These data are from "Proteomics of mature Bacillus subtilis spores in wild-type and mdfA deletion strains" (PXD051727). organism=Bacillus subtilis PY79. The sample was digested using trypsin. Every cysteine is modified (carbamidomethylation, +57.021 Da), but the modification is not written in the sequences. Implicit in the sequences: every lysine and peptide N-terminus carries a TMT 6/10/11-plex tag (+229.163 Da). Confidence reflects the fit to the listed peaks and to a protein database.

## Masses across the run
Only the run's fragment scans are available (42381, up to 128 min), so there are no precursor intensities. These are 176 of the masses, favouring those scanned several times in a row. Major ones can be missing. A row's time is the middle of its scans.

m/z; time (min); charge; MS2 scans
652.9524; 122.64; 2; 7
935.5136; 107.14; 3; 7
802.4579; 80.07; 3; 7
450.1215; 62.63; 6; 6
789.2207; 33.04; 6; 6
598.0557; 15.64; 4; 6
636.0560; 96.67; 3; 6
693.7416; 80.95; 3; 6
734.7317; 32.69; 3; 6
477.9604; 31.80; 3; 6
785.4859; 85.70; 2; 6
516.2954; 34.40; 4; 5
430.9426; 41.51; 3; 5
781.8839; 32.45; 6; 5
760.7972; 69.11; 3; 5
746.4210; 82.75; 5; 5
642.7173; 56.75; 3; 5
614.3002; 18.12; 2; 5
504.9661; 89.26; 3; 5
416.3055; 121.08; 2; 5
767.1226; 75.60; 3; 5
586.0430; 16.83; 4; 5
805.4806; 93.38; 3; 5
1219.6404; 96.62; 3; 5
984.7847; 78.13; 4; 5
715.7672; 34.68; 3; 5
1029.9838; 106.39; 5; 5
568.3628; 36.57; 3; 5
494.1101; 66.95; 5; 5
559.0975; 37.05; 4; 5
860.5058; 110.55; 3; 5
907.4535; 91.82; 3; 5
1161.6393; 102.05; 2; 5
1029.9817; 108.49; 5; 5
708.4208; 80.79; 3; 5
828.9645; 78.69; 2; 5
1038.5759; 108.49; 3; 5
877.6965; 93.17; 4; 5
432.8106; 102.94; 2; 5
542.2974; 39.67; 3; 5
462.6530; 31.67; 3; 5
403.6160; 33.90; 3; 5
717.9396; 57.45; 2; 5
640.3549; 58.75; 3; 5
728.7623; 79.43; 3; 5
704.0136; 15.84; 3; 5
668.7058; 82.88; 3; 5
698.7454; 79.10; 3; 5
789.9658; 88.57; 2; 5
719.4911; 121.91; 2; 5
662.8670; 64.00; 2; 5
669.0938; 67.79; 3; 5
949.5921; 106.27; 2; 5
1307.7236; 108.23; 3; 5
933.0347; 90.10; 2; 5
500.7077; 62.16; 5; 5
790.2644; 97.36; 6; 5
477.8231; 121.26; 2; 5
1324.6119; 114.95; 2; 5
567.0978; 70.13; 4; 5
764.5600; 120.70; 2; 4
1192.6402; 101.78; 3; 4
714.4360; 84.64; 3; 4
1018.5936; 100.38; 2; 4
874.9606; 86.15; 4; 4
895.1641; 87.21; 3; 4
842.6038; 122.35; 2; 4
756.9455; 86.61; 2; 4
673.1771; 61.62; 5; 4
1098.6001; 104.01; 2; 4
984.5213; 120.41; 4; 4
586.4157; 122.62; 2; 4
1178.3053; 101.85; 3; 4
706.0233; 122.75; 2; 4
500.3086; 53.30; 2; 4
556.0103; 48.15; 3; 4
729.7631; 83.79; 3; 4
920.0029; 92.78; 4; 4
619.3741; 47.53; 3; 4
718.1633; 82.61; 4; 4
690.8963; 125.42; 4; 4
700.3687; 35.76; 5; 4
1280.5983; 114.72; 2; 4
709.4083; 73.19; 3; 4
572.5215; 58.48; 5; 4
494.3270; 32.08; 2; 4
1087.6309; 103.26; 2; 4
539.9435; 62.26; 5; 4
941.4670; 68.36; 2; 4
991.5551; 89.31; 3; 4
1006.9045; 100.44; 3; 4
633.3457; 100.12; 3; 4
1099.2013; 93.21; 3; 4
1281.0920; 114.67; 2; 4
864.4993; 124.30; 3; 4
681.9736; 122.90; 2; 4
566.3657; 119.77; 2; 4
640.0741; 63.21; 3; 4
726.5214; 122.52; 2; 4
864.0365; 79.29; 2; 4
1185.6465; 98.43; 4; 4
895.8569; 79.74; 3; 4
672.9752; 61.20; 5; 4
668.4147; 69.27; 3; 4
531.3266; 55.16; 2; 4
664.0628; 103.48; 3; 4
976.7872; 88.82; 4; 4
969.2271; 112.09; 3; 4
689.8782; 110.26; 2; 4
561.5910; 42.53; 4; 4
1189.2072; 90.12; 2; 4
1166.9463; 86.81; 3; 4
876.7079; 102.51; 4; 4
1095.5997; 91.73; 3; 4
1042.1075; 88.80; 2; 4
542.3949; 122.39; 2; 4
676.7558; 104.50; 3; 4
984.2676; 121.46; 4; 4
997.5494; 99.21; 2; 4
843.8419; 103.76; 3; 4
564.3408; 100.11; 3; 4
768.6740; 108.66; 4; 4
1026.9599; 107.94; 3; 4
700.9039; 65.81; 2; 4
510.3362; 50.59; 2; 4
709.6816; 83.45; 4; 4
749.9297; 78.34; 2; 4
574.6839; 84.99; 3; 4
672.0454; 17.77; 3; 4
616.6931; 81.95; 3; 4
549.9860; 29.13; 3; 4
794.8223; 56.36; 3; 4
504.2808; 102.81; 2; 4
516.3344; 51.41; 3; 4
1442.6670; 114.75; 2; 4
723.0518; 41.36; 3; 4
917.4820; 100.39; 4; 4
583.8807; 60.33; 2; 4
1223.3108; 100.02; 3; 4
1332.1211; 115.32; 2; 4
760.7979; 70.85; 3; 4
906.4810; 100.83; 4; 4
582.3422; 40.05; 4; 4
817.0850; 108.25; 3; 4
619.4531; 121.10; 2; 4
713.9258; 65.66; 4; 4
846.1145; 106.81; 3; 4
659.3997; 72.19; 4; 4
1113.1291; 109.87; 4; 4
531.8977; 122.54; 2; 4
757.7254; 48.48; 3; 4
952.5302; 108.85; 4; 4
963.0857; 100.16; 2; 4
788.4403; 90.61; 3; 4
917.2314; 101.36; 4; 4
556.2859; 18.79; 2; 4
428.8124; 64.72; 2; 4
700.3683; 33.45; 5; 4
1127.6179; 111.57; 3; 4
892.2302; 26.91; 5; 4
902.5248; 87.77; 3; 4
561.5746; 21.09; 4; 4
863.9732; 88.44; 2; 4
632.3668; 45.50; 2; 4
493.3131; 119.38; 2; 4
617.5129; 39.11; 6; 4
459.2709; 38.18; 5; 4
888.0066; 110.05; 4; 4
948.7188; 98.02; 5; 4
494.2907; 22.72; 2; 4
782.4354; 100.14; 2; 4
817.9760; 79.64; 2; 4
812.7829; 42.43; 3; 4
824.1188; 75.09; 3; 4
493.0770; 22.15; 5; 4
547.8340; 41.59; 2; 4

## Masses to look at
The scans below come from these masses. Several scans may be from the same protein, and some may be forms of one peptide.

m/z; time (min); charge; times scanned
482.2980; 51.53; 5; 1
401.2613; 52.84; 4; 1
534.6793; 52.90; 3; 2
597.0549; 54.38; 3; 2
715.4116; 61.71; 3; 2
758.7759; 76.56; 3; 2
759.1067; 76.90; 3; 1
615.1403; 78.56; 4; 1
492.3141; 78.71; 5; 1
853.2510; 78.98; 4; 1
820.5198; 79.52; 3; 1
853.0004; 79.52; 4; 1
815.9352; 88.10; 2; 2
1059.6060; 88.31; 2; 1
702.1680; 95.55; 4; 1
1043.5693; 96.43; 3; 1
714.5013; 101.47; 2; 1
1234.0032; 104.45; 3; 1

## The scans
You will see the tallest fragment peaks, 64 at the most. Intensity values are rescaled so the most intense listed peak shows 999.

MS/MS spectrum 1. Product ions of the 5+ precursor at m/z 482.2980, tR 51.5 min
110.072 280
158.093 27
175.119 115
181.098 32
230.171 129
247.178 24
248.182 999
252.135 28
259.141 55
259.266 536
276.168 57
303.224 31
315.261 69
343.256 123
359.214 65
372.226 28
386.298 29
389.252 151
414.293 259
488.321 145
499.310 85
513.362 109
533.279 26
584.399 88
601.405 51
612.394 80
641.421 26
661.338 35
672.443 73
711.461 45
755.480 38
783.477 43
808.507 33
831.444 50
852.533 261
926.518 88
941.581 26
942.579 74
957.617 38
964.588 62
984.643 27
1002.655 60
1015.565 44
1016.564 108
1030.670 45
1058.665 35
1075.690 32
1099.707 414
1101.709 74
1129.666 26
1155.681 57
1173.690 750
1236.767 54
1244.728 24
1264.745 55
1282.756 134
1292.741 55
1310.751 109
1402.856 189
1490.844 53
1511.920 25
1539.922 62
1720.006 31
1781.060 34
Best match: no confident match

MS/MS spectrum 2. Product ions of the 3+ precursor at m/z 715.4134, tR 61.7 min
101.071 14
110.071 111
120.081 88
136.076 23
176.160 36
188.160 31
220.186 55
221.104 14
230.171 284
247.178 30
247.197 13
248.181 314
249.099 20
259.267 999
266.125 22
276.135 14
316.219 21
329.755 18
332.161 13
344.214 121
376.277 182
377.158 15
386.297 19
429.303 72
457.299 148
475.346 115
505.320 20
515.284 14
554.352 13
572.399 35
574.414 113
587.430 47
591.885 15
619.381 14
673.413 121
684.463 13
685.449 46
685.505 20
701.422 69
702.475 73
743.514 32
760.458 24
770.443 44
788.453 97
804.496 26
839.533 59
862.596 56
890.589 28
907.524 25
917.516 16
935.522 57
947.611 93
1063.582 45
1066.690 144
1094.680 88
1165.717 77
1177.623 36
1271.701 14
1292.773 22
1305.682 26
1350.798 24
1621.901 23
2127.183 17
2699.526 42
Best match: NLPFSFQNQHQVVK - 90%
Source protein: Putative cysteine ligase BshC (bshC, P55342)
Ion assignments:
101.071 14 immonium Q
110.071 111 immonium H
120.081 88 immonium F
136.076 23 none
176.160 36 none
188.160 31 none
220.186 55 none
221.104 14 none
230.171 284 intact tag
247.178 30 none
247.197 13 none
248.181 314 none
249.099 20 none
259.267 999 none
266.125 22 none
276.135 14 none
316.219 21 a1
329.755 18 none
332.161 13 internal PFS
344.214 121 b1
376.277 182 y1
377.158 15 none
386.297 19 none
429.303 72 a2
457.299 148 b2
475.346 115 y2
505.320 20 none
515.284 14 none
554.352 13 b3
572.399 35 none
574.414 113 y3
587.430 47 none
591.885 15 none
619.381 14 none
673.413 121 none
684.463 13 y4-18
685.449 46 y4-17
685.505 20 none
701.422 69 b4
702.475 73 y4
743.514 32 none
760.458 24 a5
770.443 44 b5-18
788.453 97 b5
804.496 26 none
839.533 59 y5
862.596 56 none
890.589 28 none
907.524 25 a6
917.516 16 b6-18
935.522 57 b6
947.611 93 none
1063.582 45 b7
1066.690 144 none
1094.680 88 none
1165.717 77 none
1177.623 36 b8
1271.701 14 none
1292.773 22 none
1305.682 26 b9
1350.798 24 none
1621.901 23 none
2127.183 17 none
2699.526 42 none

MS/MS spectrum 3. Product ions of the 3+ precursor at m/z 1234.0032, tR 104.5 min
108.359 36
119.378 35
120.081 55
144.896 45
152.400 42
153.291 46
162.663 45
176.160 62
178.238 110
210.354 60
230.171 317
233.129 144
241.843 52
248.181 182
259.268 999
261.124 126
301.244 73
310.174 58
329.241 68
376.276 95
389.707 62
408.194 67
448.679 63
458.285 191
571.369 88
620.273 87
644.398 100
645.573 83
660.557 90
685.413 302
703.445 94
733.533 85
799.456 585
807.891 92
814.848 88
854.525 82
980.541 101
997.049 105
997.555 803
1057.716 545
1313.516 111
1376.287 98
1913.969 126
Best match: VELNNPTPYFTELTAFYTYM[Oxidation]PINKK picked at isotope +2 - 85%
Source protein: a variant or close relative of Oligopeptide-binding protein OppA (oppA, P24141)
Ion assignments:
108.359 36 none
119.378 35 none
120.081 55 immonium F
144.896 45 none
152.400 42 none
153.291 46 none
162.663 45 none
176.160 62 none
178.238 110 none
210.354 60 none
230.171 317 intact tag
233.129 144 internal PY-28
241.843 52 none
248.181 182 none
259.268 999 none
261.124 126 internal PY
301.244 73 a1
310.174 58 none
329.241 68 b1
376.276 95 y1
389.707 62 none
408.194 67 internal PYF
448.679 63 none
458.285 191 b2
571.369 88 b3
620.273 87 none
644.398 100 none
645.573 83 none
660.557 90 none
685.413 302 b4
703.445 94 none
733.533 85 y2
799.456 585 b5
807.891 92 none
814.848 88 none
854.525 82 none
980.541 101 b7-17
997.049 105 none
997.555 803 b7
1057.716 545 y5
1313.516 111 none
1376.287 98 none
1913.969 126 none

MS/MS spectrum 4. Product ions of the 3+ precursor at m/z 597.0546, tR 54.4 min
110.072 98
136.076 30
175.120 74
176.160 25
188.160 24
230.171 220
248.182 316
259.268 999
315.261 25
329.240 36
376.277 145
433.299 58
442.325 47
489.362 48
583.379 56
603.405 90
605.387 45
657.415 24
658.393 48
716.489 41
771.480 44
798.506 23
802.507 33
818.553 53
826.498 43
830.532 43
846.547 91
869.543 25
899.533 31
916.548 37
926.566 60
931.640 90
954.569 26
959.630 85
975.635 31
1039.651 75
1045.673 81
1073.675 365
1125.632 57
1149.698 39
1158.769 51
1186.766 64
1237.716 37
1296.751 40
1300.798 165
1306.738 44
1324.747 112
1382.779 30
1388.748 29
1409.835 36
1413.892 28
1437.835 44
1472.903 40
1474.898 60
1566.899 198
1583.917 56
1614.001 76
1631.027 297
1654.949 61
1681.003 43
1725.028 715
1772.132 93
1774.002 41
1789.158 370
Best match: GKTTLNINIK - 99%
Source protein: Oligopeptide-binding protein OppA (oppA, P24141)
Ion assignments:
110.072 98 none
136.076 30 none
175.120 74 none
176.160 25 none
188.160 24 none
230.171 220 intact tag
248.182 316 none
259.268 999 none
315.261 25 none
329.240 36 none
376.277 145 y1
433.299 58 none
442.325 47 none
489.362 48 y2
583.379 56 none
603.405 90 y3
605.387 45 none
657.415 24 none
658.393 48 none
716.489 41 y4
771.480 44 none
798.506 23 none
802.507 33 none
818.553 53 a4
826.498 43 none
830.532 43 y5
846.547 91 b4
869.543 25 none
899.533 31 none
916.548 37 none
926.566 60 none
931.640 90 a5
954.569 26 none
959.630 85 b5
975.635 31 none
1039.651 75 none
1045.673 81 none
1073.675 365 b6
1125.632 57 none
1149.698 39 none
1158.769 51 a7
1186.766 64 b7
1237.716 37 none
1296.751 40 none
1300.798 165 b8
1306.738 44 none
1324.747 112 none
1382.779 30 none
1388.748 29 none
1409.835 36 none
1413.892 28 b9
1437.835 44 none
1472.903 40 none
1474.898 60 none
1566.899 198 none
1583.917 56 none
1614.001 76 none
1631.027 297 none
1654.949 61 none
1681.003 43 none
1725.028 715 none
1772.132 93 none
1774.002 41 none
1789.158 370 parent

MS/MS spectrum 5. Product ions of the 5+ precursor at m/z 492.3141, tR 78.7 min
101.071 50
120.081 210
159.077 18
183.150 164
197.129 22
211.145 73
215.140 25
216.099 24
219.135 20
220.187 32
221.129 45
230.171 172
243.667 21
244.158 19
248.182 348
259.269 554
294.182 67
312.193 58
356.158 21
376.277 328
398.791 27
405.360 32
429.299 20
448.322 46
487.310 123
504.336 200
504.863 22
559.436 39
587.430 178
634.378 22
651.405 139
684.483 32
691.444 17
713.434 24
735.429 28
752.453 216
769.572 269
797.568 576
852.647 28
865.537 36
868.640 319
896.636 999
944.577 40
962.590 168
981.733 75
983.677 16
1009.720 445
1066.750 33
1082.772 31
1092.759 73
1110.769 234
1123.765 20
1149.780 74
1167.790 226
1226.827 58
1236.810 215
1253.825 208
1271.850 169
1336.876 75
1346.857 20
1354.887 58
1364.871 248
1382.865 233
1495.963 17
Best match: KPIVITGSQIPITFQK - 99%
Source protein: L-asparaginase 1 (ansA, P26900)
Ion assignments:
101.071 50 immonium Q
120.081 210 immonium F
159.077 18 internal TG
183.150 164 internal PI-28
197.129 22 internal IT-18
211.145 73 internal PI
215.140 25 internal IT
216.099 24 internal SQ
219.135 20 none
220.187 32 none
221.129 45 none
230.171 172 intact tag
243.667 21 none
244.158 19 y2-17^2
248.182 348 none
259.269 554 none
294.182 67 internal PIT-18
312.193 58 internal PIT
356.158 21 none
376.277 328 y1
398.791 27 none
405.360 32 none
429.299 20 none
448.322 46 none
487.310 123 y2-17
504.336 200 y2
504.863 22 none
559.436 39 a1
587.430 178 b1
634.378 22 y3-17
651.405 139 y3
684.483 32 b2
691.444 17 none
713.434 24 none
735.429 28 y4-17
752.453 216 y4
769.572 269 a3
797.568 576 b3
852.647 28 none
865.537 36 y5
868.640 319 a4
896.636 999 b4
944.577 40 y6-18
962.590 168 y6
981.733 75 none
983.677 16 none
1009.720 445 b5
1066.750 33 none
1082.772 31 a6
1092.759 73 b6-18
1110.769 234 b6
1123.765 20 none
1149.780 74 b7-18
1167.790 226 b7
1226.827 58 none
1236.810 215 b8-18
1253.825 208 none
1271.850 169 none
1336.876 75 none
1346.857 20 none
1354.887 58 none
1364.871 248 b9-18
1382.865 233 none
1495.963 17 b10

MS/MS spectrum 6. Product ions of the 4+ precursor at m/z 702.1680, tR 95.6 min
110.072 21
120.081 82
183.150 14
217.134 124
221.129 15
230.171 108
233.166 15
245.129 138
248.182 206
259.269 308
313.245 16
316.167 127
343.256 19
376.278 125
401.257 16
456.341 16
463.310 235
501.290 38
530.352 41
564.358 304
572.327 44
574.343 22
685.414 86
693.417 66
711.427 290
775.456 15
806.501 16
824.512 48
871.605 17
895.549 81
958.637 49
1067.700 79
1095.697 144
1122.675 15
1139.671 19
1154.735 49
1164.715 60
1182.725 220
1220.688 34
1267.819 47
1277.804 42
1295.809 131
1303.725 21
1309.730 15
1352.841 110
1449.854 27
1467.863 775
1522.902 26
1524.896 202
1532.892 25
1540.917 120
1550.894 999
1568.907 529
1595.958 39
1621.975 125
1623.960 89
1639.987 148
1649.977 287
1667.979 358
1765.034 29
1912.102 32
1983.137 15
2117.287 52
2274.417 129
Best match: not identified

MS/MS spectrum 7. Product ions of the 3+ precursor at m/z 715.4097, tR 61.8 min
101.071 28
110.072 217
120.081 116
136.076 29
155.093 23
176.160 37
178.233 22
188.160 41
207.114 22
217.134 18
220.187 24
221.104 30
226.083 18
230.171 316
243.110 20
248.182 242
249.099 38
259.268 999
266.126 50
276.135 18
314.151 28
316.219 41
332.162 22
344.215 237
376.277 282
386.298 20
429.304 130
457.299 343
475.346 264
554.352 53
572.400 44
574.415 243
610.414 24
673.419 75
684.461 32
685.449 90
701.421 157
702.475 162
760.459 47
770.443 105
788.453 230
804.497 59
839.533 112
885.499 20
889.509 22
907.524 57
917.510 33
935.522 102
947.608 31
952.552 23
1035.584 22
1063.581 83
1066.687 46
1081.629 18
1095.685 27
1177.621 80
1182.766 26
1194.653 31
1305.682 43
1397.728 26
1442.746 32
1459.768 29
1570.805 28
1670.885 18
Same precursor as scan 2 and at about the same time. The peaks in common include that scan's b7, b8, b9, y1, y2, y3, y4 and y5.
Best match: NLPFSFQNQHQVVK - 90%
Source protein: Putative cysteine ligase BshC (bshC, P55342)
Ion assignments:
101.071 28 immonium Q
110.072 217 immonium H
120.081 116 immonium F
136.076 29 none
155.093 23 none
176.160 37 none
178.233 22 none
188.160 41 none
207.114 22 none
217.134 18 none
220.187 24 none
221.104 30 none
226.083 18 none
230.171 316 intact tag
243.110 20 internal QN
248.182 242 none
249.099 38 none
259.268 999 none
266.126 50 internal QH
276.135 18 internal FQ
314.151 28 internal PFS-18
316.219 41 a1
332.162 22 internal PFS
344.215 237 b1
376.277 282 y1
386.298 20 none
429.304 130 a2
457.299 343 b2
475.346 264 y2
554.352 53 b3
572.400 44 none
574.415 243 y3
610.414 24 none
673.419 75 none
684.461 32 y4-18
685.449 90 y4-17
701.421 157 b4
702.475 162 y4
760.459 47 a5
770.443 105 b5-18
788.453 230 b5
804.497 59 none
839.533 112 y5
885.499 20 none
889.509 22 none
907.524 57 a6
917.510 33 b6-18
935.522 102 b6
947.608 31 none
952.552 23 none
1035.584 22 a7
1063.581 83 b7
1066.687 46 none
1081.629 18 y7
1095.685 27 none
1177.621 80 b8
1182.766 26 none
1194.653 31 none
1305.682 43 b9
1397.728 26 none
1442.746 32 b10
1459.768 29 none
1570.805 28 b11
1670.885 18 y12-17

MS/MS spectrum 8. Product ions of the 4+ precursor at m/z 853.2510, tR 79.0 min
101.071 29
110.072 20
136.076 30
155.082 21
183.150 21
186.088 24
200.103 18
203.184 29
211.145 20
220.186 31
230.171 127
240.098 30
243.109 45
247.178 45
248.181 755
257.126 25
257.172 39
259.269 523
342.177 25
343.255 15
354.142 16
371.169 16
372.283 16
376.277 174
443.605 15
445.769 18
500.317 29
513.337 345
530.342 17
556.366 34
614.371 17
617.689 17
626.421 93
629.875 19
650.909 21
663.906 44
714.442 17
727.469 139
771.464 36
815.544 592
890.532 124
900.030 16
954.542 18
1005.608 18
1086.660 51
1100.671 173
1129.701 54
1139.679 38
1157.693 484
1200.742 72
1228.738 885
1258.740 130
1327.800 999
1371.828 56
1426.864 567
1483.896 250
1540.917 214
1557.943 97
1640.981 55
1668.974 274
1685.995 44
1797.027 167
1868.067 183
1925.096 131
Best match: LKDPSSAAVVGGQQAGLLTGPLYTIHK picked at isotope +1 - 99%
Source protein: Putative cysteine ligase BshC (bshC, P55342)
Ion assignments:
101.071 29 immonium Q
110.072 20 immonium H
136.076 30 immonium Y
155.082 21 internal GP
183.150 21 internal PL-28
186.088 24 internal GQ
200.103 18 internal QA
203.184 29 none
211.145 20 internal PL
220.186 31 none
230.171 127 intact tag
240.098 30 none
243.109 45 internal GGQ
247.178 45 none
248.181 755 none
257.126 25 internal QQ
257.172 39 y2^2
259.269 523 none
342.177 25 internal VGGQ
343.255 15 b1
354.142 16 none
371.169 16 internal GGQQ
372.283 16 none
376.277 174 y1
443.605 15 none
445.769 18 y5^2
500.317 29 b5^2
513.337 345 y2
530.342 17 none
556.366 34 none
614.371 17 none
617.689 17 none
626.421 93 y3
629.875 19 y9^2
650.909 21 none
663.906 44 none
714.442 17 none
727.469 139 y4
771.464 36 y12^2
815.544 592 b3
890.532 124 y5
900.030 16 none
954.542 18 b16-17^2
1005.608 18 none
1086.660 51 b6
1100.671 173 y7
1129.701 54 a7
1139.679 38 b7-18
1157.693 484 b7
1200.742 72 a8
1228.738 885 b8
1258.740 130 y9
1327.800 999 b9
1371.828 56 y10
1426.864 567 b10
1483.896 250 b11
1540.917 214 b12
1557.943 97 none
1640.981 55 a13
1668.974 274 b13
1685.995 44 none
1797.027 167 b14
1868.067 183 b15
1925.096 131 b16

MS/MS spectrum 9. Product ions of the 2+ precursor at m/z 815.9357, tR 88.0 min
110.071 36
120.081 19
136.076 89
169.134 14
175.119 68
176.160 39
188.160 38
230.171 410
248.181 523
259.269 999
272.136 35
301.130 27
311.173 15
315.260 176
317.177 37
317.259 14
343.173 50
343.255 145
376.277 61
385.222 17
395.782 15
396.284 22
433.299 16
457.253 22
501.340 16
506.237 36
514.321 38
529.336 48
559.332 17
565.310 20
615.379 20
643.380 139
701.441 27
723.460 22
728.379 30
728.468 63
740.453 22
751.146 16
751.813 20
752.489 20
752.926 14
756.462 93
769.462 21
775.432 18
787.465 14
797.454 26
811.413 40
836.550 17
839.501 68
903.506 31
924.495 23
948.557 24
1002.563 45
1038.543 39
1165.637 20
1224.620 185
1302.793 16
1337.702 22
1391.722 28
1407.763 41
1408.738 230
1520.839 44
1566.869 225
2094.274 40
Best match: IWNIM[Oxidation]YYLNR - 99%
Source protein: Putative cysteine ligase BshC (bshC, P55342)
Ion assignments:
110.071 36 none
120.081 19 none
136.076 89 immonium Y
169.134 14 none
175.119 68 y1
176.160 39 none
188.160 38 none
230.171 410 intact tag
248.181 523 none
259.269 999 none
272.136 35 y2-17
301.130 27 none
311.173 15 none
315.260 176 a1
317.177 37 none
317.259 14 none
343.173 50 none
343.255 145 b1
376.277 61 none
385.222 17 y3-17
395.782 15 none
396.284 22 none
433.299 16 none
457.253 22 none
501.340 16 a2
506.237 36 none
514.321 38 none
529.336 48 b2
559.332 17 none
565.310 20 y4
615.379 20 a3
643.380 139 b3
701.441 27 none
723.460 22 none
728.379 30 y5
728.468 63 a4
740.453 22 none
751.146 16 none
751.813 20 none
752.489 20 none
752.926 14 none
756.462 93 b4
769.462 21 none
775.432 18 none
787.465 14 none
797.454 26 none
811.413 40 y6-64
836.550 17 none
839.501 68 b5-64
903.506 31 b5
924.495 23 y7-64
948.557 24 none
1002.563 45 b6-64
1038.543 39 y8-64
1165.637 20 b7-64
1224.620 185 y9-64
1302.793 16 none
1337.702 22 none
1391.722 28 none
1407.763 41 none
1408.738 230 none
1520.839 44 none
1566.869 225 none
2094.274 40 none

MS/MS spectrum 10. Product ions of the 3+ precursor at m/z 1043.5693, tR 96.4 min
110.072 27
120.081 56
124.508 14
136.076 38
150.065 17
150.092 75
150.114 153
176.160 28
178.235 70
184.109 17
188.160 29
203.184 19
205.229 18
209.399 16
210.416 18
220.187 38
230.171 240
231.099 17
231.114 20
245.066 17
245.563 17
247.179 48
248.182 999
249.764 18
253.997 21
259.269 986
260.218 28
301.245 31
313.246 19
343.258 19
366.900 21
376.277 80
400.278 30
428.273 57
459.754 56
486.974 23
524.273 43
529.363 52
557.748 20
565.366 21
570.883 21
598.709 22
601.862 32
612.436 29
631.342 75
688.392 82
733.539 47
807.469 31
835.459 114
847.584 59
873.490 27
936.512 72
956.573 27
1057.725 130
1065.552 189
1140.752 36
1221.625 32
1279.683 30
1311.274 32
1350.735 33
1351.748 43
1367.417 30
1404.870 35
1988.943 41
Best match: PTPYFTELTAFYTYM[Oxidation]PINKK - 99%
Source protein: a variant or close relative of Oligopeptide-binding protein OppA (oppA, P24141)
Ion assignments:
110.072 27 none
120.081 56 immonium F
124.508 14 none
136.076 38 immonium Y
150.065 17 none
150.092 75 none
150.114 153 none
176.160 28 none
178.235 70 none
184.109 17 none
188.160 29 none
203.184 19 none
205.229 18 none
209.399 16 none
210.416 18 none
220.187 38 none
230.171 240 intact tag
231.099 17 none
231.114 20 none
245.066 17 none
245.563 17 none
247.179 48 none
248.182 999 none
249.764 18 none
253.997 21 none
259.269 986 none
260.218 28 none
301.245 31 none
313.246 19 none
343.258 19 none
366.900 21 none
376.277 80 y1
400.278 30 a2
428.273 57 b2
459.754 56 none
486.974 23 none
524.273 43 none
529.363 52 y5^2
557.748 20 none
565.366 21 none
570.883 21 none
598.709 22 none
601.862 32 none
612.436 29 none
631.342 75 none
688.392 82 b4
733.539 47 y2
807.469 31 y9-18^2
835.459 114 b5
847.584 59 y3
873.490 27 none
936.512 72 b6
956.573 27 none
1057.725 130 y5
1065.552 189 b7
1140.752 36 y6-64
1221.625 32 none
1279.683 30 b9
1311.274 32 none
1350.735 33 b10
1351.748 43 b10 13C
1367.417 30 none
1404.870 35 y8-64
1988.943 41 none

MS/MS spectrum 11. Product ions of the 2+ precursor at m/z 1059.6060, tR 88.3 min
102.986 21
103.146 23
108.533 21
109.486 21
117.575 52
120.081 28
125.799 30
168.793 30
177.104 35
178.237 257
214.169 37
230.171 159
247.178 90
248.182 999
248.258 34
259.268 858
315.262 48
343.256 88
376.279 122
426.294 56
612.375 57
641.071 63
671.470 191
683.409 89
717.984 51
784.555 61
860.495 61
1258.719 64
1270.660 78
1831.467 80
Best match: LM[Oxidation]WALGQSSDLPVVK - 90%
Source protein: L-asparaginase 1 (ansA, P26900)
Ion assignments:
102.986 21 none
103.146 23 none
108.533 21 none
109.486 21 none
117.575 52 none
120.081 28 none
125.799 30 none
168.793 30 none
177.104 35 none
178.237 257 none
214.169 37 none
230.171 159 intact tag
247.178 90 none
248.182 999 none
248.258 34 none
259.268 858 none
315.262 48 a1
343.256 88 b1
376.279 122 y1
426.294 56 b2-64
612.375 57 b3-64
641.071 63 none
671.470 191 y4
683.409 89 b4-64
717.984 51 none
784.555 61 y5
860.495 61 b5
1258.719 64 y10
1270.660 78 none
1831.467 80 none

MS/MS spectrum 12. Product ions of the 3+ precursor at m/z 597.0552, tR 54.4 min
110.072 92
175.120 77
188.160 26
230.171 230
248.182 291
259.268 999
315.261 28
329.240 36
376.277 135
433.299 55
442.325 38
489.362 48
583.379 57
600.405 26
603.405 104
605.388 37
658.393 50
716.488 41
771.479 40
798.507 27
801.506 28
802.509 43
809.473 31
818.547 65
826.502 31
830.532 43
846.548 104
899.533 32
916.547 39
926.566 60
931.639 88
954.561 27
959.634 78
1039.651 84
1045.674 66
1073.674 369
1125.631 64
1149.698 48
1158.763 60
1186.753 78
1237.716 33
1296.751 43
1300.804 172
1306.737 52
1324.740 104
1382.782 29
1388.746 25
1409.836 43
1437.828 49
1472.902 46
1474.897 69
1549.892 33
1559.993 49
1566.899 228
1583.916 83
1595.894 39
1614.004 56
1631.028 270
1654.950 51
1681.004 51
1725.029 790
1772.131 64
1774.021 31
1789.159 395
The same precursor as scan 4 and at about the same time. Recurring here: scan 4's b6, b7, b8, y1, y2, y3, y4 and y5.
Best match: GKTTLNINIK - 99%
Source protein: Oligopeptide-binding protein OppA (oppA, P24141)
Ion assignments:
110.072 92 none
175.120 77 none
188.160 26 none
230.171 230 intact tag
248.182 291 none
259.268 999 none
315.261 28 none
329.240 36 none
376.277 135 y1
433.299 55 none
442.325 38 none
489.362 48 y2
583.379 57 none
600.405 26 none
603.405 104 y3
605.388 37 none
658.393 50 none
716.488 41 y4
771.479 40 none
798.507 27 none
801.506 28 none
802.509 43 none
809.473 31 none
818.547 65 none
826.502 31 none
830.532 43 y5
846.548 104 b4
899.533 32 none
916.547 39 none
926.566 60 none
931.639 88 a5
954.561 27 none
959.634 78 b5
1039.651 84 none
1045.674 66 a6
1073.674 369 b6
1125.631 64 none
1149.698 48 none
1158.763 60 a7
1186.753 78 b7
1237.716 33 none
1296.751 43 none
1300.804 172 b8
1306.737 52 none
1324.740 104 none
1382.782 29 none
1388.746 25 none
1409.836 43 none
1437.828 49 none
1472.902 46 none
1474.897 69 none
1549.892 33 none
1559.993 49 none
1566.899 228 none
1583.916 83 none
1595.894 39 none
1614.004 56 none
1631.028 270 none
1654.950 51 none
1681.004 51 none
1725.029 790 none
1772.131 64 none
1774.021 31 none
1789.159 395 parent

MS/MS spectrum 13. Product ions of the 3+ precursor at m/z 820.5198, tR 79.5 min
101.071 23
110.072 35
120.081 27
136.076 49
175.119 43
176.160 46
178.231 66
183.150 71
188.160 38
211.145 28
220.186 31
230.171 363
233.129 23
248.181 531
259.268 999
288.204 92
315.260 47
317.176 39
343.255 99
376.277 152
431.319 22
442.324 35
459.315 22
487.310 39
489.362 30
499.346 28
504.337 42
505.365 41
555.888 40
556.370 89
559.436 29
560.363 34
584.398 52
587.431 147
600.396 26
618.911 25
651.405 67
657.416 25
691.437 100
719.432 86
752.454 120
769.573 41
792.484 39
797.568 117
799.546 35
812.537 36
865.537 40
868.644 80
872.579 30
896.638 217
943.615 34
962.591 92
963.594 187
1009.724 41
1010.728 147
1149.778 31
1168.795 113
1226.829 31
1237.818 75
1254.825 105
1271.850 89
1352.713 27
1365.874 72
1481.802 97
Best match: KPIVITGSQIPITFQK picked at isotope +2 - 98%
Source protein: L-asparaginase 1 (ansA, P26900)
Ion assignments:
101.071 23 immonium Q
110.072 35 none
120.081 27 immonium F
136.076 49 none
175.119 43 none
176.160 46 none
178.231 66 none
183.150 71 none
188.160 38 none
211.145 28 none
220.186 31 none
230.171 363 intact tag
233.129 23 none
248.181 531 none
259.268 999 none
288.204 92 none
315.260 47 none
317.176 39 none
343.255 99 none
376.277 152 y1
431.319 22 none
442.324 35 none
459.315 22 none
487.310 39 y2-17
489.362 30 none
499.346 28 none
504.337 42 y2
505.365 41 b5^2
555.888 40 b6^2
556.370 89 none
559.436 29 a1
560.363 34 none
584.398 52 b7^2
587.431 147 b1
600.396 26 none
618.911 25 b8-18^2
651.405 67 y3
657.416 25 none
691.437 100 none
719.432 86 none
752.454 120 y4
769.573 41 a3
792.484 39 none
797.568 117 b3
799.546 35 none
812.537 36 none
865.537 40 y5
868.644 80 a4
872.579 30 none
896.638 217 b4
943.615 34 none
962.591 92 y6
963.594 187 y6 13C
1009.724 41 b5
1010.728 147 b5 13C
1149.778 31 b7-18
1168.795 113 none
1226.829 31 a8
1237.818 75 none
1254.825 105 b8
1271.850 89 none
1352.713 27 none
1365.874 72 none
1481.802 97 none

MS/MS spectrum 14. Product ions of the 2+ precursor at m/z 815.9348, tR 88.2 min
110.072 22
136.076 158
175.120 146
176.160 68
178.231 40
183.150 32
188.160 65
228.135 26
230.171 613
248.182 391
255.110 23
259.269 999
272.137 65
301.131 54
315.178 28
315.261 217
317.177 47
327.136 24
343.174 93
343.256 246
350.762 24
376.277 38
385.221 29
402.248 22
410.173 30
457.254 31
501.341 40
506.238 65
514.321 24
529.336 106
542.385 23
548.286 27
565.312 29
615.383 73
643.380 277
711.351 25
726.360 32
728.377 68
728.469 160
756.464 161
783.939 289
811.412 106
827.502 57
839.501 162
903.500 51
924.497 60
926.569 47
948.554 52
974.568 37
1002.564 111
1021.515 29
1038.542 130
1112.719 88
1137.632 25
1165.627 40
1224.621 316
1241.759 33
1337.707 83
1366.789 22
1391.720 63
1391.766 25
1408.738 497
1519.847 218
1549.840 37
The same precursor as scan 9 and at about the same time. Recurring here: scan 9's b1, b2, b3, b4, b5, y1, y4 and y5.
Best match: IWNIM[Oxidation]YYLNR - 99%
Source protein: Putative cysteine ligase BshC (bshC, P55342)
Ion assignments:
110.072 22 none
136.076 158 immonium Y
175.120 146 y1
176.160 68 none
178.231 40 none
183.150 32 none
188.160 65 none
228.135 26 none
230.171 613 intact tag
248.182 391 none
255.110 23 none
259.269 999 none
272.137 65 y2-17
301.131 54 none
315.178 28 none
315.261 217 a1
317.177 47 none
327.136 24 none
343.174 93 none
343.256 246 b1
350.762 24 none
376.277 38 none
385.221 29 y3-17
402.248 22 y3
410.173 30 none
457.254 31 none
501.341 40 a2
506.238 65 none
514.321 24 none
529.336 106 b2
542.385 23 none
548.286 27 y4-17
565.312 29 y4
615.383 73 a3
643.380 277 b3
711.351 25 y5-17
726.360 32 none
728.377 68 y5
728.469 160 a4
756.464 161 b4
783.939 289 parent-64^2
811.412 106 y6-64
827.502 57 none
839.501 162 b5-64
903.500 51 b5
924.497 60 y7-64
926.569 47 none
948.554 52 none
974.568 37 none
1002.564 111 b6-64
1021.515 29 none
1038.542 130 y8-64
1112.719 88 none
1137.632 25 none
1165.627 40 b7-64
1224.621 316 y9-64
1241.759 33 none
1337.707 83 none
1366.789 22 none
1391.720 63 none
1391.766 25 none
1408.738 497 none
1519.847 218 none
1549.840 37 none

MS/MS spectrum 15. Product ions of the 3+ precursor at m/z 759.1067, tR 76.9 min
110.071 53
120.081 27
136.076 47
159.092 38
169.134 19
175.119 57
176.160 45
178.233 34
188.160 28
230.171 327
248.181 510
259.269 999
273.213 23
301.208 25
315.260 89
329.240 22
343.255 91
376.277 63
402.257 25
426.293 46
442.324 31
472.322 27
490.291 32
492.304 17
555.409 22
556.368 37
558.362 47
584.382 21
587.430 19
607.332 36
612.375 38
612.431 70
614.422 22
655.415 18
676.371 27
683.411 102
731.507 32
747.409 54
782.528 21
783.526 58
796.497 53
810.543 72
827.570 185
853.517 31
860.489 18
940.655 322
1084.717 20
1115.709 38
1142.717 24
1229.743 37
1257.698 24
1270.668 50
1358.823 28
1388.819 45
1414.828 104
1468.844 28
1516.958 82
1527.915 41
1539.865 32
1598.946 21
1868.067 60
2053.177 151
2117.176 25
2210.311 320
Best match: LM[Oxidation]WALGQSSDLPVVKR picked at isotope +1 - 99%
Source protein: L-asparaginase 1 (ansA, P26900)
Ion assignments:
110.071 53 none
120.081 27 none
136.076 47 none
159.092 38 immonium W
169.134 19 none
175.119 57 y1
176.160 45 none
178.233 34 none
188.160 28 none
230.171 327 intact tag
248.181 510 none
259.269 999 none
273.213 23 none
301.208 25 none
315.260 89 a1
329.240 22 none
343.255 91 b1
376.277 63 none
402.257 25 none
426.293 46 b2-64
442.324 31 none
472.322 27 none
490.291 32 b2
492.304 17 none
555.409 22 none
556.368 37 none
558.362 47 none
584.382 21 none
587.430 19 none
607.332 36 none
612.375 38 b3-64
612.431 70 none
614.422 22 y3-17
655.415 18 none
676.371 27 b3
683.411 102 b4-64
731.507 32 none
747.409 54 b4
782.528 21 none
783.526 58 none
796.497 53 b5-64
810.543 72 y5-17
827.570 185 y5
853.517 31 b6-64
860.489 18 b5
940.655 322 y6
1084.717 20 none
1115.709 38 none
1142.717 24 y8
1229.743 37 y9
1257.698 24 none
1270.668 50 b10-64
1358.823 28 none
1388.819 45 none
1414.828 104 y11
1468.844 28 none
1516.958 82 none
1527.915 41 y12
1539.865 32 none
1598.946 21 y13
1868.067 60 y15-64
2053.177 151 none
2117.176 25 none
2210.311 320 none

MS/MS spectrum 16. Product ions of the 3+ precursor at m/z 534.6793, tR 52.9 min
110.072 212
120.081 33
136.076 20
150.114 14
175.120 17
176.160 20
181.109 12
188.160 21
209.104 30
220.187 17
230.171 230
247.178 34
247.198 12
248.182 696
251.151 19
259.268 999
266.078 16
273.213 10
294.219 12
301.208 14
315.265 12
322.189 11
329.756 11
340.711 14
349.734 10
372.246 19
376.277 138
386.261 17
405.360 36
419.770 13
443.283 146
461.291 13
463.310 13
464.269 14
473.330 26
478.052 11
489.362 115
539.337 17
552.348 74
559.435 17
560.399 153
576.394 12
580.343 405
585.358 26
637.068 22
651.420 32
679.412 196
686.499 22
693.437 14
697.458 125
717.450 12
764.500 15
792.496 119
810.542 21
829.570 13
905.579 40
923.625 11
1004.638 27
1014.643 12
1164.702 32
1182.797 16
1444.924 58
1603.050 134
Best match: AAAHVLLHALK - 99%
Source protein: Formimidoylglutamase (hutG, P42068)
Ion assignments:
110.072 212 immonium H
120.081 33 none
136.076 20 none
150.114 14 none
175.120 17 none
176.160 20 none
181.109 12 none
188.160 21 none
209.104 30 none
220.187 17 none
230.171 230 intact tag
247.178 34 none
247.198 12 none
248.182 696 none
251.151 19 none
259.268 999 none
266.078 16 none
273.213 10 a1
294.219 12 none
301.208 14 b1
315.265 12 none
322.189 11 internal LHA
329.756 11 none
340.711 14 none
349.734 10 none
372.246 19 b2
376.277 138 y1
386.261 17 none
405.360 36 none
419.770 13 none
443.283 146 b3
461.291 13 none
463.310 13 none
464.269 14 none
473.330 26 none
478.052 11 none
489.362 115 y2
539.337 17 none
552.348 74 a4
559.435 17 none
560.399 153 y3
576.394 12 none
580.343 405 b4
585.358 26 none
637.068 22 none
651.420 32 y10^2
679.412 196 b5
686.499 22 none
693.437 14 none
697.458 125 y4
717.450 12 none
764.500 15 a6
792.496 119 b6
810.542 21 y5
829.570 13 none
905.579 40 b7
923.625 11 y6
1004.638 27 none
1014.643 12 none
1164.702 32 none
1182.797 16 none
1444.924 58 none
1603.050 134 none

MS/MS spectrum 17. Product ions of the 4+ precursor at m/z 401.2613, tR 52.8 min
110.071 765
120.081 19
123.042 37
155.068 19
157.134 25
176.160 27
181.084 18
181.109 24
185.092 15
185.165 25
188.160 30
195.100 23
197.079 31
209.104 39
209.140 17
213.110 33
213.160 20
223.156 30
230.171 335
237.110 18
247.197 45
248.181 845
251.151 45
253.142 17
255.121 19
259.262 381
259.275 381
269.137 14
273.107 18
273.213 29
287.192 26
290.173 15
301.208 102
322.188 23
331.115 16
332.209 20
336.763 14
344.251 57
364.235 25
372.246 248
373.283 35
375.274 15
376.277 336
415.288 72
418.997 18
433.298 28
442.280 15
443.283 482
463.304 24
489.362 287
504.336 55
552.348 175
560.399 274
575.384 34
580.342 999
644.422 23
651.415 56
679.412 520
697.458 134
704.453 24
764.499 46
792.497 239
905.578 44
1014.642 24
The same neutral mass as scan 16, in a different charge state and at about the same time. Shared peaks include scan 16's b5, b6, b7, y1, y2, y3, y4 and y10^2.
Best match: AAAHVLLHALK - 99%
Source protein: Formimidoylglutamase (hutG, P42068)
Ion assignments:
110.071 765 immonium H
120.081 19 none
123.042 37 none
155.068 19 none
157.134 25 none
176.160 27 none
181.084 18 none
181.109 24 internal AH-28
185.092 15 none
185.165 25 internal VL-28
188.160 30 none
195.100 23 none
197.079 31 none
209.104 39 internal AH
209.140 17 none
213.110 33 none
213.160 20 internal VL
223.156 30 internal LH-28
230.171 335 intact tag
237.110 18 none
247.197 45 none
248.181 845 none
251.151 45 internal LH
253.142 17 none
255.121 19 none
259.262 381 none
259.275 381 none
269.137 14 none
273.107 18 none
273.213 29 a1
287.192 26 none
290.173 15 none
301.208 102 b1
322.188 23 internal LHA
331.115 16 none
332.209 20 none
336.763 14 none
344.251 57 a2
364.235 25 internal LLH
372.246 248 b2
373.283 35 none
375.274 15 none
376.277 336 y1
415.288 72 a3
418.997 18 none
433.298 28 none
442.280 15 none
443.283 482 b3
463.304 24 internal HVLL
489.362 287 y2
504.336 55 none
552.348 175 a4
560.399 274 y3
575.384 34 none
580.342 999 b4
644.422 23 none
651.415 56 y10^2
679.412 520 b5
697.458 134 y4
704.453 24 none
764.499 46 a6
792.497 239 b6
905.578 44 b7
1014.642 24 none

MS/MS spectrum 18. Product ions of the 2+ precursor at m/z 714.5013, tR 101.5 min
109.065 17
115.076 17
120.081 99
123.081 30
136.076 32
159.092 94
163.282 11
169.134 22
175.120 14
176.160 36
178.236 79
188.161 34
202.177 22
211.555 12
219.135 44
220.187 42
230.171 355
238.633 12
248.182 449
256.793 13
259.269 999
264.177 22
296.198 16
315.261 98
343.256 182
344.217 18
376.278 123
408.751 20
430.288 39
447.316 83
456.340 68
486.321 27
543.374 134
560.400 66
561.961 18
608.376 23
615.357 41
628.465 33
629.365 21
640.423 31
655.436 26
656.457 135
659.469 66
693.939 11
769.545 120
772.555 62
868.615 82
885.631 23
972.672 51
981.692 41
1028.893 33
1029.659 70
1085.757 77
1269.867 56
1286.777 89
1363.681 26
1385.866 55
Best match: IISIIVLAK - 99%
Source protein: Putative cysteine ligase BshC (bshC, P55342)
Ion assignments:
109.065 17 none
115.076 17 none
120.081 99 none
123.081 30 none
136.076 32 none
159.092 94 none
163.282 11 none
169.134 22 none
175.120 14 none
176.160 36 none
178.236 79 none
188.161 34 none
202.177 22 none
211.555 12 none
219.135 44 none
220.187 42 none
230.171 355 intact tag
238.633 12 none
248.182 449 none
256.793 13 none
259.269 999 none
264.177 22 none
296.198 16 none
315.261 98 a1
343.256 182 b1
344.217 18 none
376.278 123 y1
408.751 20 none
430.288 39 y2-17
447.316 83 y2
456.340 68 b2
486.321 27 none
543.374 134 b3
560.400 66 y3
561.961 18 none
608.376 23 none
615.357 41 none
628.465 33 a4
629.365 21 none
640.423 31 none
655.436 26 none
656.457 135 b4
659.469 66 y4
693.939 11 none
769.545 120 b5
772.555 62 y5
868.615 82 b6
885.631 23 y6
972.672 51 y7
981.692 41 b7
1028.893 33 none
1029.659 70 none
1085.757 77 y8
1269.867 56 none
1286.777 89 none
1363.681 26 none
1385.866 55 none

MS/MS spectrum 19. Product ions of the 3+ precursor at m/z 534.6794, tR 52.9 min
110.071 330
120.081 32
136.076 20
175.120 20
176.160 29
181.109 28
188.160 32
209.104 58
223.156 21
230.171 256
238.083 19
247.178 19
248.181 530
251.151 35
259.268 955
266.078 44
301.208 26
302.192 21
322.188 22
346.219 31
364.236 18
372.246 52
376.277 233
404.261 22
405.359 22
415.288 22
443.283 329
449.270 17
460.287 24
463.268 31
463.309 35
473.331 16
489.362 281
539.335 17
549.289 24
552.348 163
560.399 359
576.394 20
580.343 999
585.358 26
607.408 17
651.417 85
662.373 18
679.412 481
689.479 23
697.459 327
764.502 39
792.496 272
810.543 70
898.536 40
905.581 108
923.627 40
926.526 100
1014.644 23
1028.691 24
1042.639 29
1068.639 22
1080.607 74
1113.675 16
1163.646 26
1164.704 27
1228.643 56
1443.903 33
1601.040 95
The same neutral mass as scan 17, at another charge and at about the same time. Shared peaks include scan 17's b5, b6, b7, y1, y2, y3, y4 and y10^2.
Best match: AAAHVLLHALK - 99%
Source protein: Formimidoylglutamase (hutG, P42068)
Ion assignments:
110.071 330 immonium H
120.081 32 none
136.076 20 none
175.120 20 none
176.160 29 none
181.109 28 internal AH-28
188.160 32 none
209.104 58 internal AH
223.156 21 internal LH-28
230.171 256 intact tag
238.083 19 none
247.178 19 none
248.181 530 none
251.151 35 internal LH
259.268 955 none
266.078 44 none
301.208 26 b1
302.192 21 none
322.188 22 internal LHA
346.219 31 none
364.236 18 internal LLH
372.246 52 b2
376.277 233 y1
404.261 22 none
405.359 22 none
415.288 22 a3
443.283 329 b3
449.270 17 none
460.287 24 none
463.268 31 none
463.309 35 none
473.331 16 none
489.362 281 y2
539.335 17 none
549.289 24 none
552.348 163 a4
560.399 359 y3
576.394 20 none
580.343 999 b4
585.358 26 none
607.408 17 none
651.417 85 y10^2
662.373 18 none
679.412 481 b5
689.479 23 none
697.459 327 y4
764.502 39 a6
792.496 272 b6
810.543 70 y5
898.536 40 none
905.581 108 b7
923.627 40 y6
926.526 100 none
1014.644 23 a8
1028.691 24 none
1042.639 29 b8
1068.639 22 none
1080.607 74 none
1113.675 16 b9
1163.646 26 none
1164.704 27 none
1228.643 56 none
1443.903 33 none
1601.040 95 none

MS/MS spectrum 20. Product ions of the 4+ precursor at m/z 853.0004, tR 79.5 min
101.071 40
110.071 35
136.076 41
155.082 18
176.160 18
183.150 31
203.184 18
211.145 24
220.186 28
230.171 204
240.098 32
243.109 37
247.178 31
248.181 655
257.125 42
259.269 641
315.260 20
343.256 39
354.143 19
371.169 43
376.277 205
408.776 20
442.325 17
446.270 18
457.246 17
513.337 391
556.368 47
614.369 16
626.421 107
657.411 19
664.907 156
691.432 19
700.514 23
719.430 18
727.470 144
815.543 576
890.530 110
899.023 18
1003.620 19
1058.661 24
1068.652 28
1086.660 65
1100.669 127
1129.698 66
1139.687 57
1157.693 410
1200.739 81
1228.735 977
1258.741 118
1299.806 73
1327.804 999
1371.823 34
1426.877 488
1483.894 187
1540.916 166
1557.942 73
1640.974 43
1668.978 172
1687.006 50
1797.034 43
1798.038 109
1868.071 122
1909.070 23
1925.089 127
Best match: LKDPSSAAVVGGQQAGLLTGPLYTIHK - 99%
Source protein: Putative cysteine ligase BshC (bshC, P55342)
Ion assignments:
101.071 40 immonium Q
110.071 35 immonium H
136.076 41 immonium Y
155.082 18 internal GP
176.160 18 none
183.150 31 internal PL-28
203.184 18 none
211.145 24 internal PL
220.186 28 none
230.171 204 intact tag
240.098 32 none
243.109 37 internal GGQ
247.178 31 none
248.181 655 none
257.125 42 internal QQ
259.269 641 none
315.260 20 a1
343.256 39 b1
354.143 19 none
371.169 43 internal GGQQ
376.277 205 y1
408.776 20 none
442.325 17 none
446.270 18 none
457.246 17 none
513.337 391 y2
556.368 47 none
614.369 16 none
626.421 107 y3
657.411 19 none
664.907 156 none
691.432 19 none
700.514 23 b2
719.430 18 none
727.470 144 y4
815.543 576 b3
890.530 110 y5
899.023 18 b14^2
1003.620 19 y6
1058.661 24 a6
1068.652 28 b6-18
1086.660 65 b6
1100.669 127 y7
1129.698 66 a7
1139.687 57 b7-18
1157.693 410 b7
1200.739 81 a8
1228.735 977 b8
1258.741 118 y9
1299.806 73 a9
1327.804 999 b9
1371.823 34 y10
1426.877 488 b10
1483.894 187 b11
1540.916 166 b12
1557.942 73 none
1640.974 43 a13
1668.978 172 b13
1687.006 50 none
1797.034 43 b14
1798.038 109 none
1868.071 122 b15
1909.070 23 y16-17
1925.089 127 b16

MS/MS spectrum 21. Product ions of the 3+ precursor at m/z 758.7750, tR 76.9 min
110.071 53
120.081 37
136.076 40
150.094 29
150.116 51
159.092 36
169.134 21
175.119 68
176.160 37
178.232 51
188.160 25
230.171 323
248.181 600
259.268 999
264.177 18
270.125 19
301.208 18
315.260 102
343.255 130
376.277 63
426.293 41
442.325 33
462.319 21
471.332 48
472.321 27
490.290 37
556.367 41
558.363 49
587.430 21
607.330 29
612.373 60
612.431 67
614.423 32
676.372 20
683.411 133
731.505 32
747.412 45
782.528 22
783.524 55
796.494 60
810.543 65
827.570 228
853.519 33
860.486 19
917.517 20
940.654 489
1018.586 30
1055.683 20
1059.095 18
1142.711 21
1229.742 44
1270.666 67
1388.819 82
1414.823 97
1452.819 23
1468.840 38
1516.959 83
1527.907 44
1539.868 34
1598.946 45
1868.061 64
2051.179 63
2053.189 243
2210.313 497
Compared with scan 11, the neutral mass is about 156.11 Da heavier. Recurring here: that scan's b1 and b5. Shifted by that mass: that scan's y4 to 827.570 (y5 here), y5 to 940.654 (y6 here), y10 to 1414.823 (y11 here).
Best match: LM[Oxidation]WALGQSSDLPVVKR - 99%
Source protein: L-asparaginase 1 (ansA, P26900)
Ion assignments:
110.071 53 none
120.081 37 none
136.076 40 none
150.094 29 none
150.116 51 none
159.092 36 immonium W
169.134 21 none
175.119 68 y1
176.160 37 none
178.232 51 none
188.160 25 none
230.171 323 intact tag
248.181 600 none
259.268 999 none
264.177 18 none
270.125 19 none
301.208 18 none
315.260 102 a1
343.255 130 b1
376.277 63 none
426.293 41 b2-64
442.325 33 none
462.319 21 y6-17^2
471.332 48 none
472.321 27 none
490.290 37 b2
556.367 41 none
558.363 49 none
587.430 21 none
607.330 29 none
612.373 60 b3-64
612.431 67 none
614.423 32 y3-17
676.372 20 b3
683.411 133 b4-64
731.505 32 none
747.412 45 b4
782.528 22 none
783.524 55 none
796.494 60 b5-64
810.543 65 y5-17
827.570 228 y5
853.519 33 b6-64
860.486 19 b5
917.517 20 b6
940.654 489 y6
1018.586 30 none
1055.683 20 y7
1059.095 18 none
1142.711 21 y8
1229.742 44 y9
1270.666 67 b10-64
1388.819 82 none
1414.823 97 y11
1452.819 23 none
1468.840 38 none
1516.959 83 none
1527.907 44 y12
1539.868 34 none
1598.946 45 y13
1868.061 64 y15-64
2051.179 63 none
2053.189 243 none
2210.313 497 none

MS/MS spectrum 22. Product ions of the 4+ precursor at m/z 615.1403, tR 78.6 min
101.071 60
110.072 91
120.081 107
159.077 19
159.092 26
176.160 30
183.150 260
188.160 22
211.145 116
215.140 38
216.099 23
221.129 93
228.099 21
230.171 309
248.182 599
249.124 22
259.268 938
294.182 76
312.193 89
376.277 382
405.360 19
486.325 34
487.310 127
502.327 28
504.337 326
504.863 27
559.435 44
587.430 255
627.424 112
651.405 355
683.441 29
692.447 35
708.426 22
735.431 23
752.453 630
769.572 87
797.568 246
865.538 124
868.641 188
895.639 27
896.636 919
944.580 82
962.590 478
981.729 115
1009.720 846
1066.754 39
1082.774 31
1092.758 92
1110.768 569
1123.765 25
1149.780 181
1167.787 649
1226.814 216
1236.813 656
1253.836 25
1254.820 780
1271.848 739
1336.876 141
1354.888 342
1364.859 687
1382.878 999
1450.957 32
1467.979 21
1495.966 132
The same neutral mass as scan 5, at another charge and at about the same time. The peaks in common include scan 5's b7, b10, y1, y2, y3, y4, y5 and y6.
Best match: KPIVITGSQIPITFQK - 99%
Source protein: L-asparaginase 1 (ansA, P26900)
Ion assignments:
101.071 60 immonium Q
110.072 91 none
120.081 107 immonium F
159.077 19 internal TG
159.092 26 none
176.160 30 none
183.150 260 internal PI-28
188.160 22 none
211.145 116 internal PI
215.140 38 internal IT
216.099 23 internal SQ
221.129 93 internal TF-28
228.099 21 none
230.171 309 intact tag
248.182 599 none
249.124 22 internal TF
259.268 938 none
294.182 76 internal PIT-18
312.193 89 internal PIT
376.277 382 y1
405.360 19 none
486.325 34 y2-18
487.310 127 y2-17
502.327 28 none
504.337 326 y2
504.863 27 none
559.435 44 a1
587.430 255 b1
627.424 112 none
651.405 355 y3
683.441 29 none
692.447 35 none
708.426 22 none
735.431 23 y4-17
752.453 630 y4
769.572 87 a3
797.568 246 b3
865.538 124 y5
868.641 188 a4
895.639 27 none
896.636 919 b4
944.580 82 y6-18
962.590 478 y6
981.729 115 a5
1009.720 846 b5
1066.754 39 none
1082.774 31 a6
1092.758 92 b6-18
1110.768 569 b6
1123.765 25 none
1149.780 181 b7-18
1167.787 649 b7
1226.814 216 none
1236.813 656 b8-18
1253.836 25 none
1254.820 780 b8
1271.848 739 none
1336.876 141 none
1354.888 342 a9
1364.859 687 b9-18
1382.878 999 b9
1450.957 32 none
1467.979 21 a10
1495.966 132 b10

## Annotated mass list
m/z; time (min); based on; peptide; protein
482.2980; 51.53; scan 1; unlabelled; -
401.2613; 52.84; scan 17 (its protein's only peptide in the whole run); AAAHVLLHALK; hutG (rests on one peptide)
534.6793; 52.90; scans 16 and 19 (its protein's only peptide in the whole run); AAAHVLLHALK; hutG (rests on one peptide)
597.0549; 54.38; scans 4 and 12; GKTTLNINIK; oppA
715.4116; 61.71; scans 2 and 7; NLPFSFQNQHQVVK; bshC
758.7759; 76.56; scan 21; LM[Oxidation]WALGQSSDLPVVKR; ansA
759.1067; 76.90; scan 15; LM[Oxidation]WALGQSSDLPVVKR picked at isotope +1; ansA
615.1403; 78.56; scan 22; KPIVITGSQIPITFQK; ansA
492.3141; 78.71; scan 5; KPIVITGSQIPITFQK; ansA
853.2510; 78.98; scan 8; LKDPSSAAVVGGQQAGLLTGPLYTIHK picked at isotope +1; bshC
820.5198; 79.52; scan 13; KPIVITGSQIPITFQK picked at isotope +2; ansA
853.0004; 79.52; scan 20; LKDPSSAAVVGGQQAGLLTGPLYTIHK; bshC
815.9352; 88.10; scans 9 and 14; IWNIM[Oxidation]YYLNR; bshC
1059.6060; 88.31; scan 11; LM[Oxidation]WALGQSSDLPVVK; ansA
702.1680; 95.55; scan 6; unlabelled; -
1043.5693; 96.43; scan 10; PTPYFTELTAFYTYM[Oxidation]PINKK; a variant or close relative of oppA
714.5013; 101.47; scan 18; IISIIVLAK; bshC
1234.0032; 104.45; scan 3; VELNNPTPYFTELTAFYTYM[Oxidation]PINKK picked at isotope +2; a variant or close relative of oppA

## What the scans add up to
- Scans 2, 7, 8, 9, 14, 18 and 20: 4 peptides of Putative cysteine ligase BshC (bshC, P55342). These scans cover residues 79-114, 505-514 and 525-538 of its 539 residues.
- Scans 3, 4, 10 and 12: 3 peptides of Oligopeptide-binding protein OppA (oppA, P24141) or of its close relatives.
- Scans 5, 11, 13, 15, 21 and 22: 3 peptides of L-asparaginase 1 (ansA, P26900). These scans cover residues 104-119 and 302-317 of its 329 residues.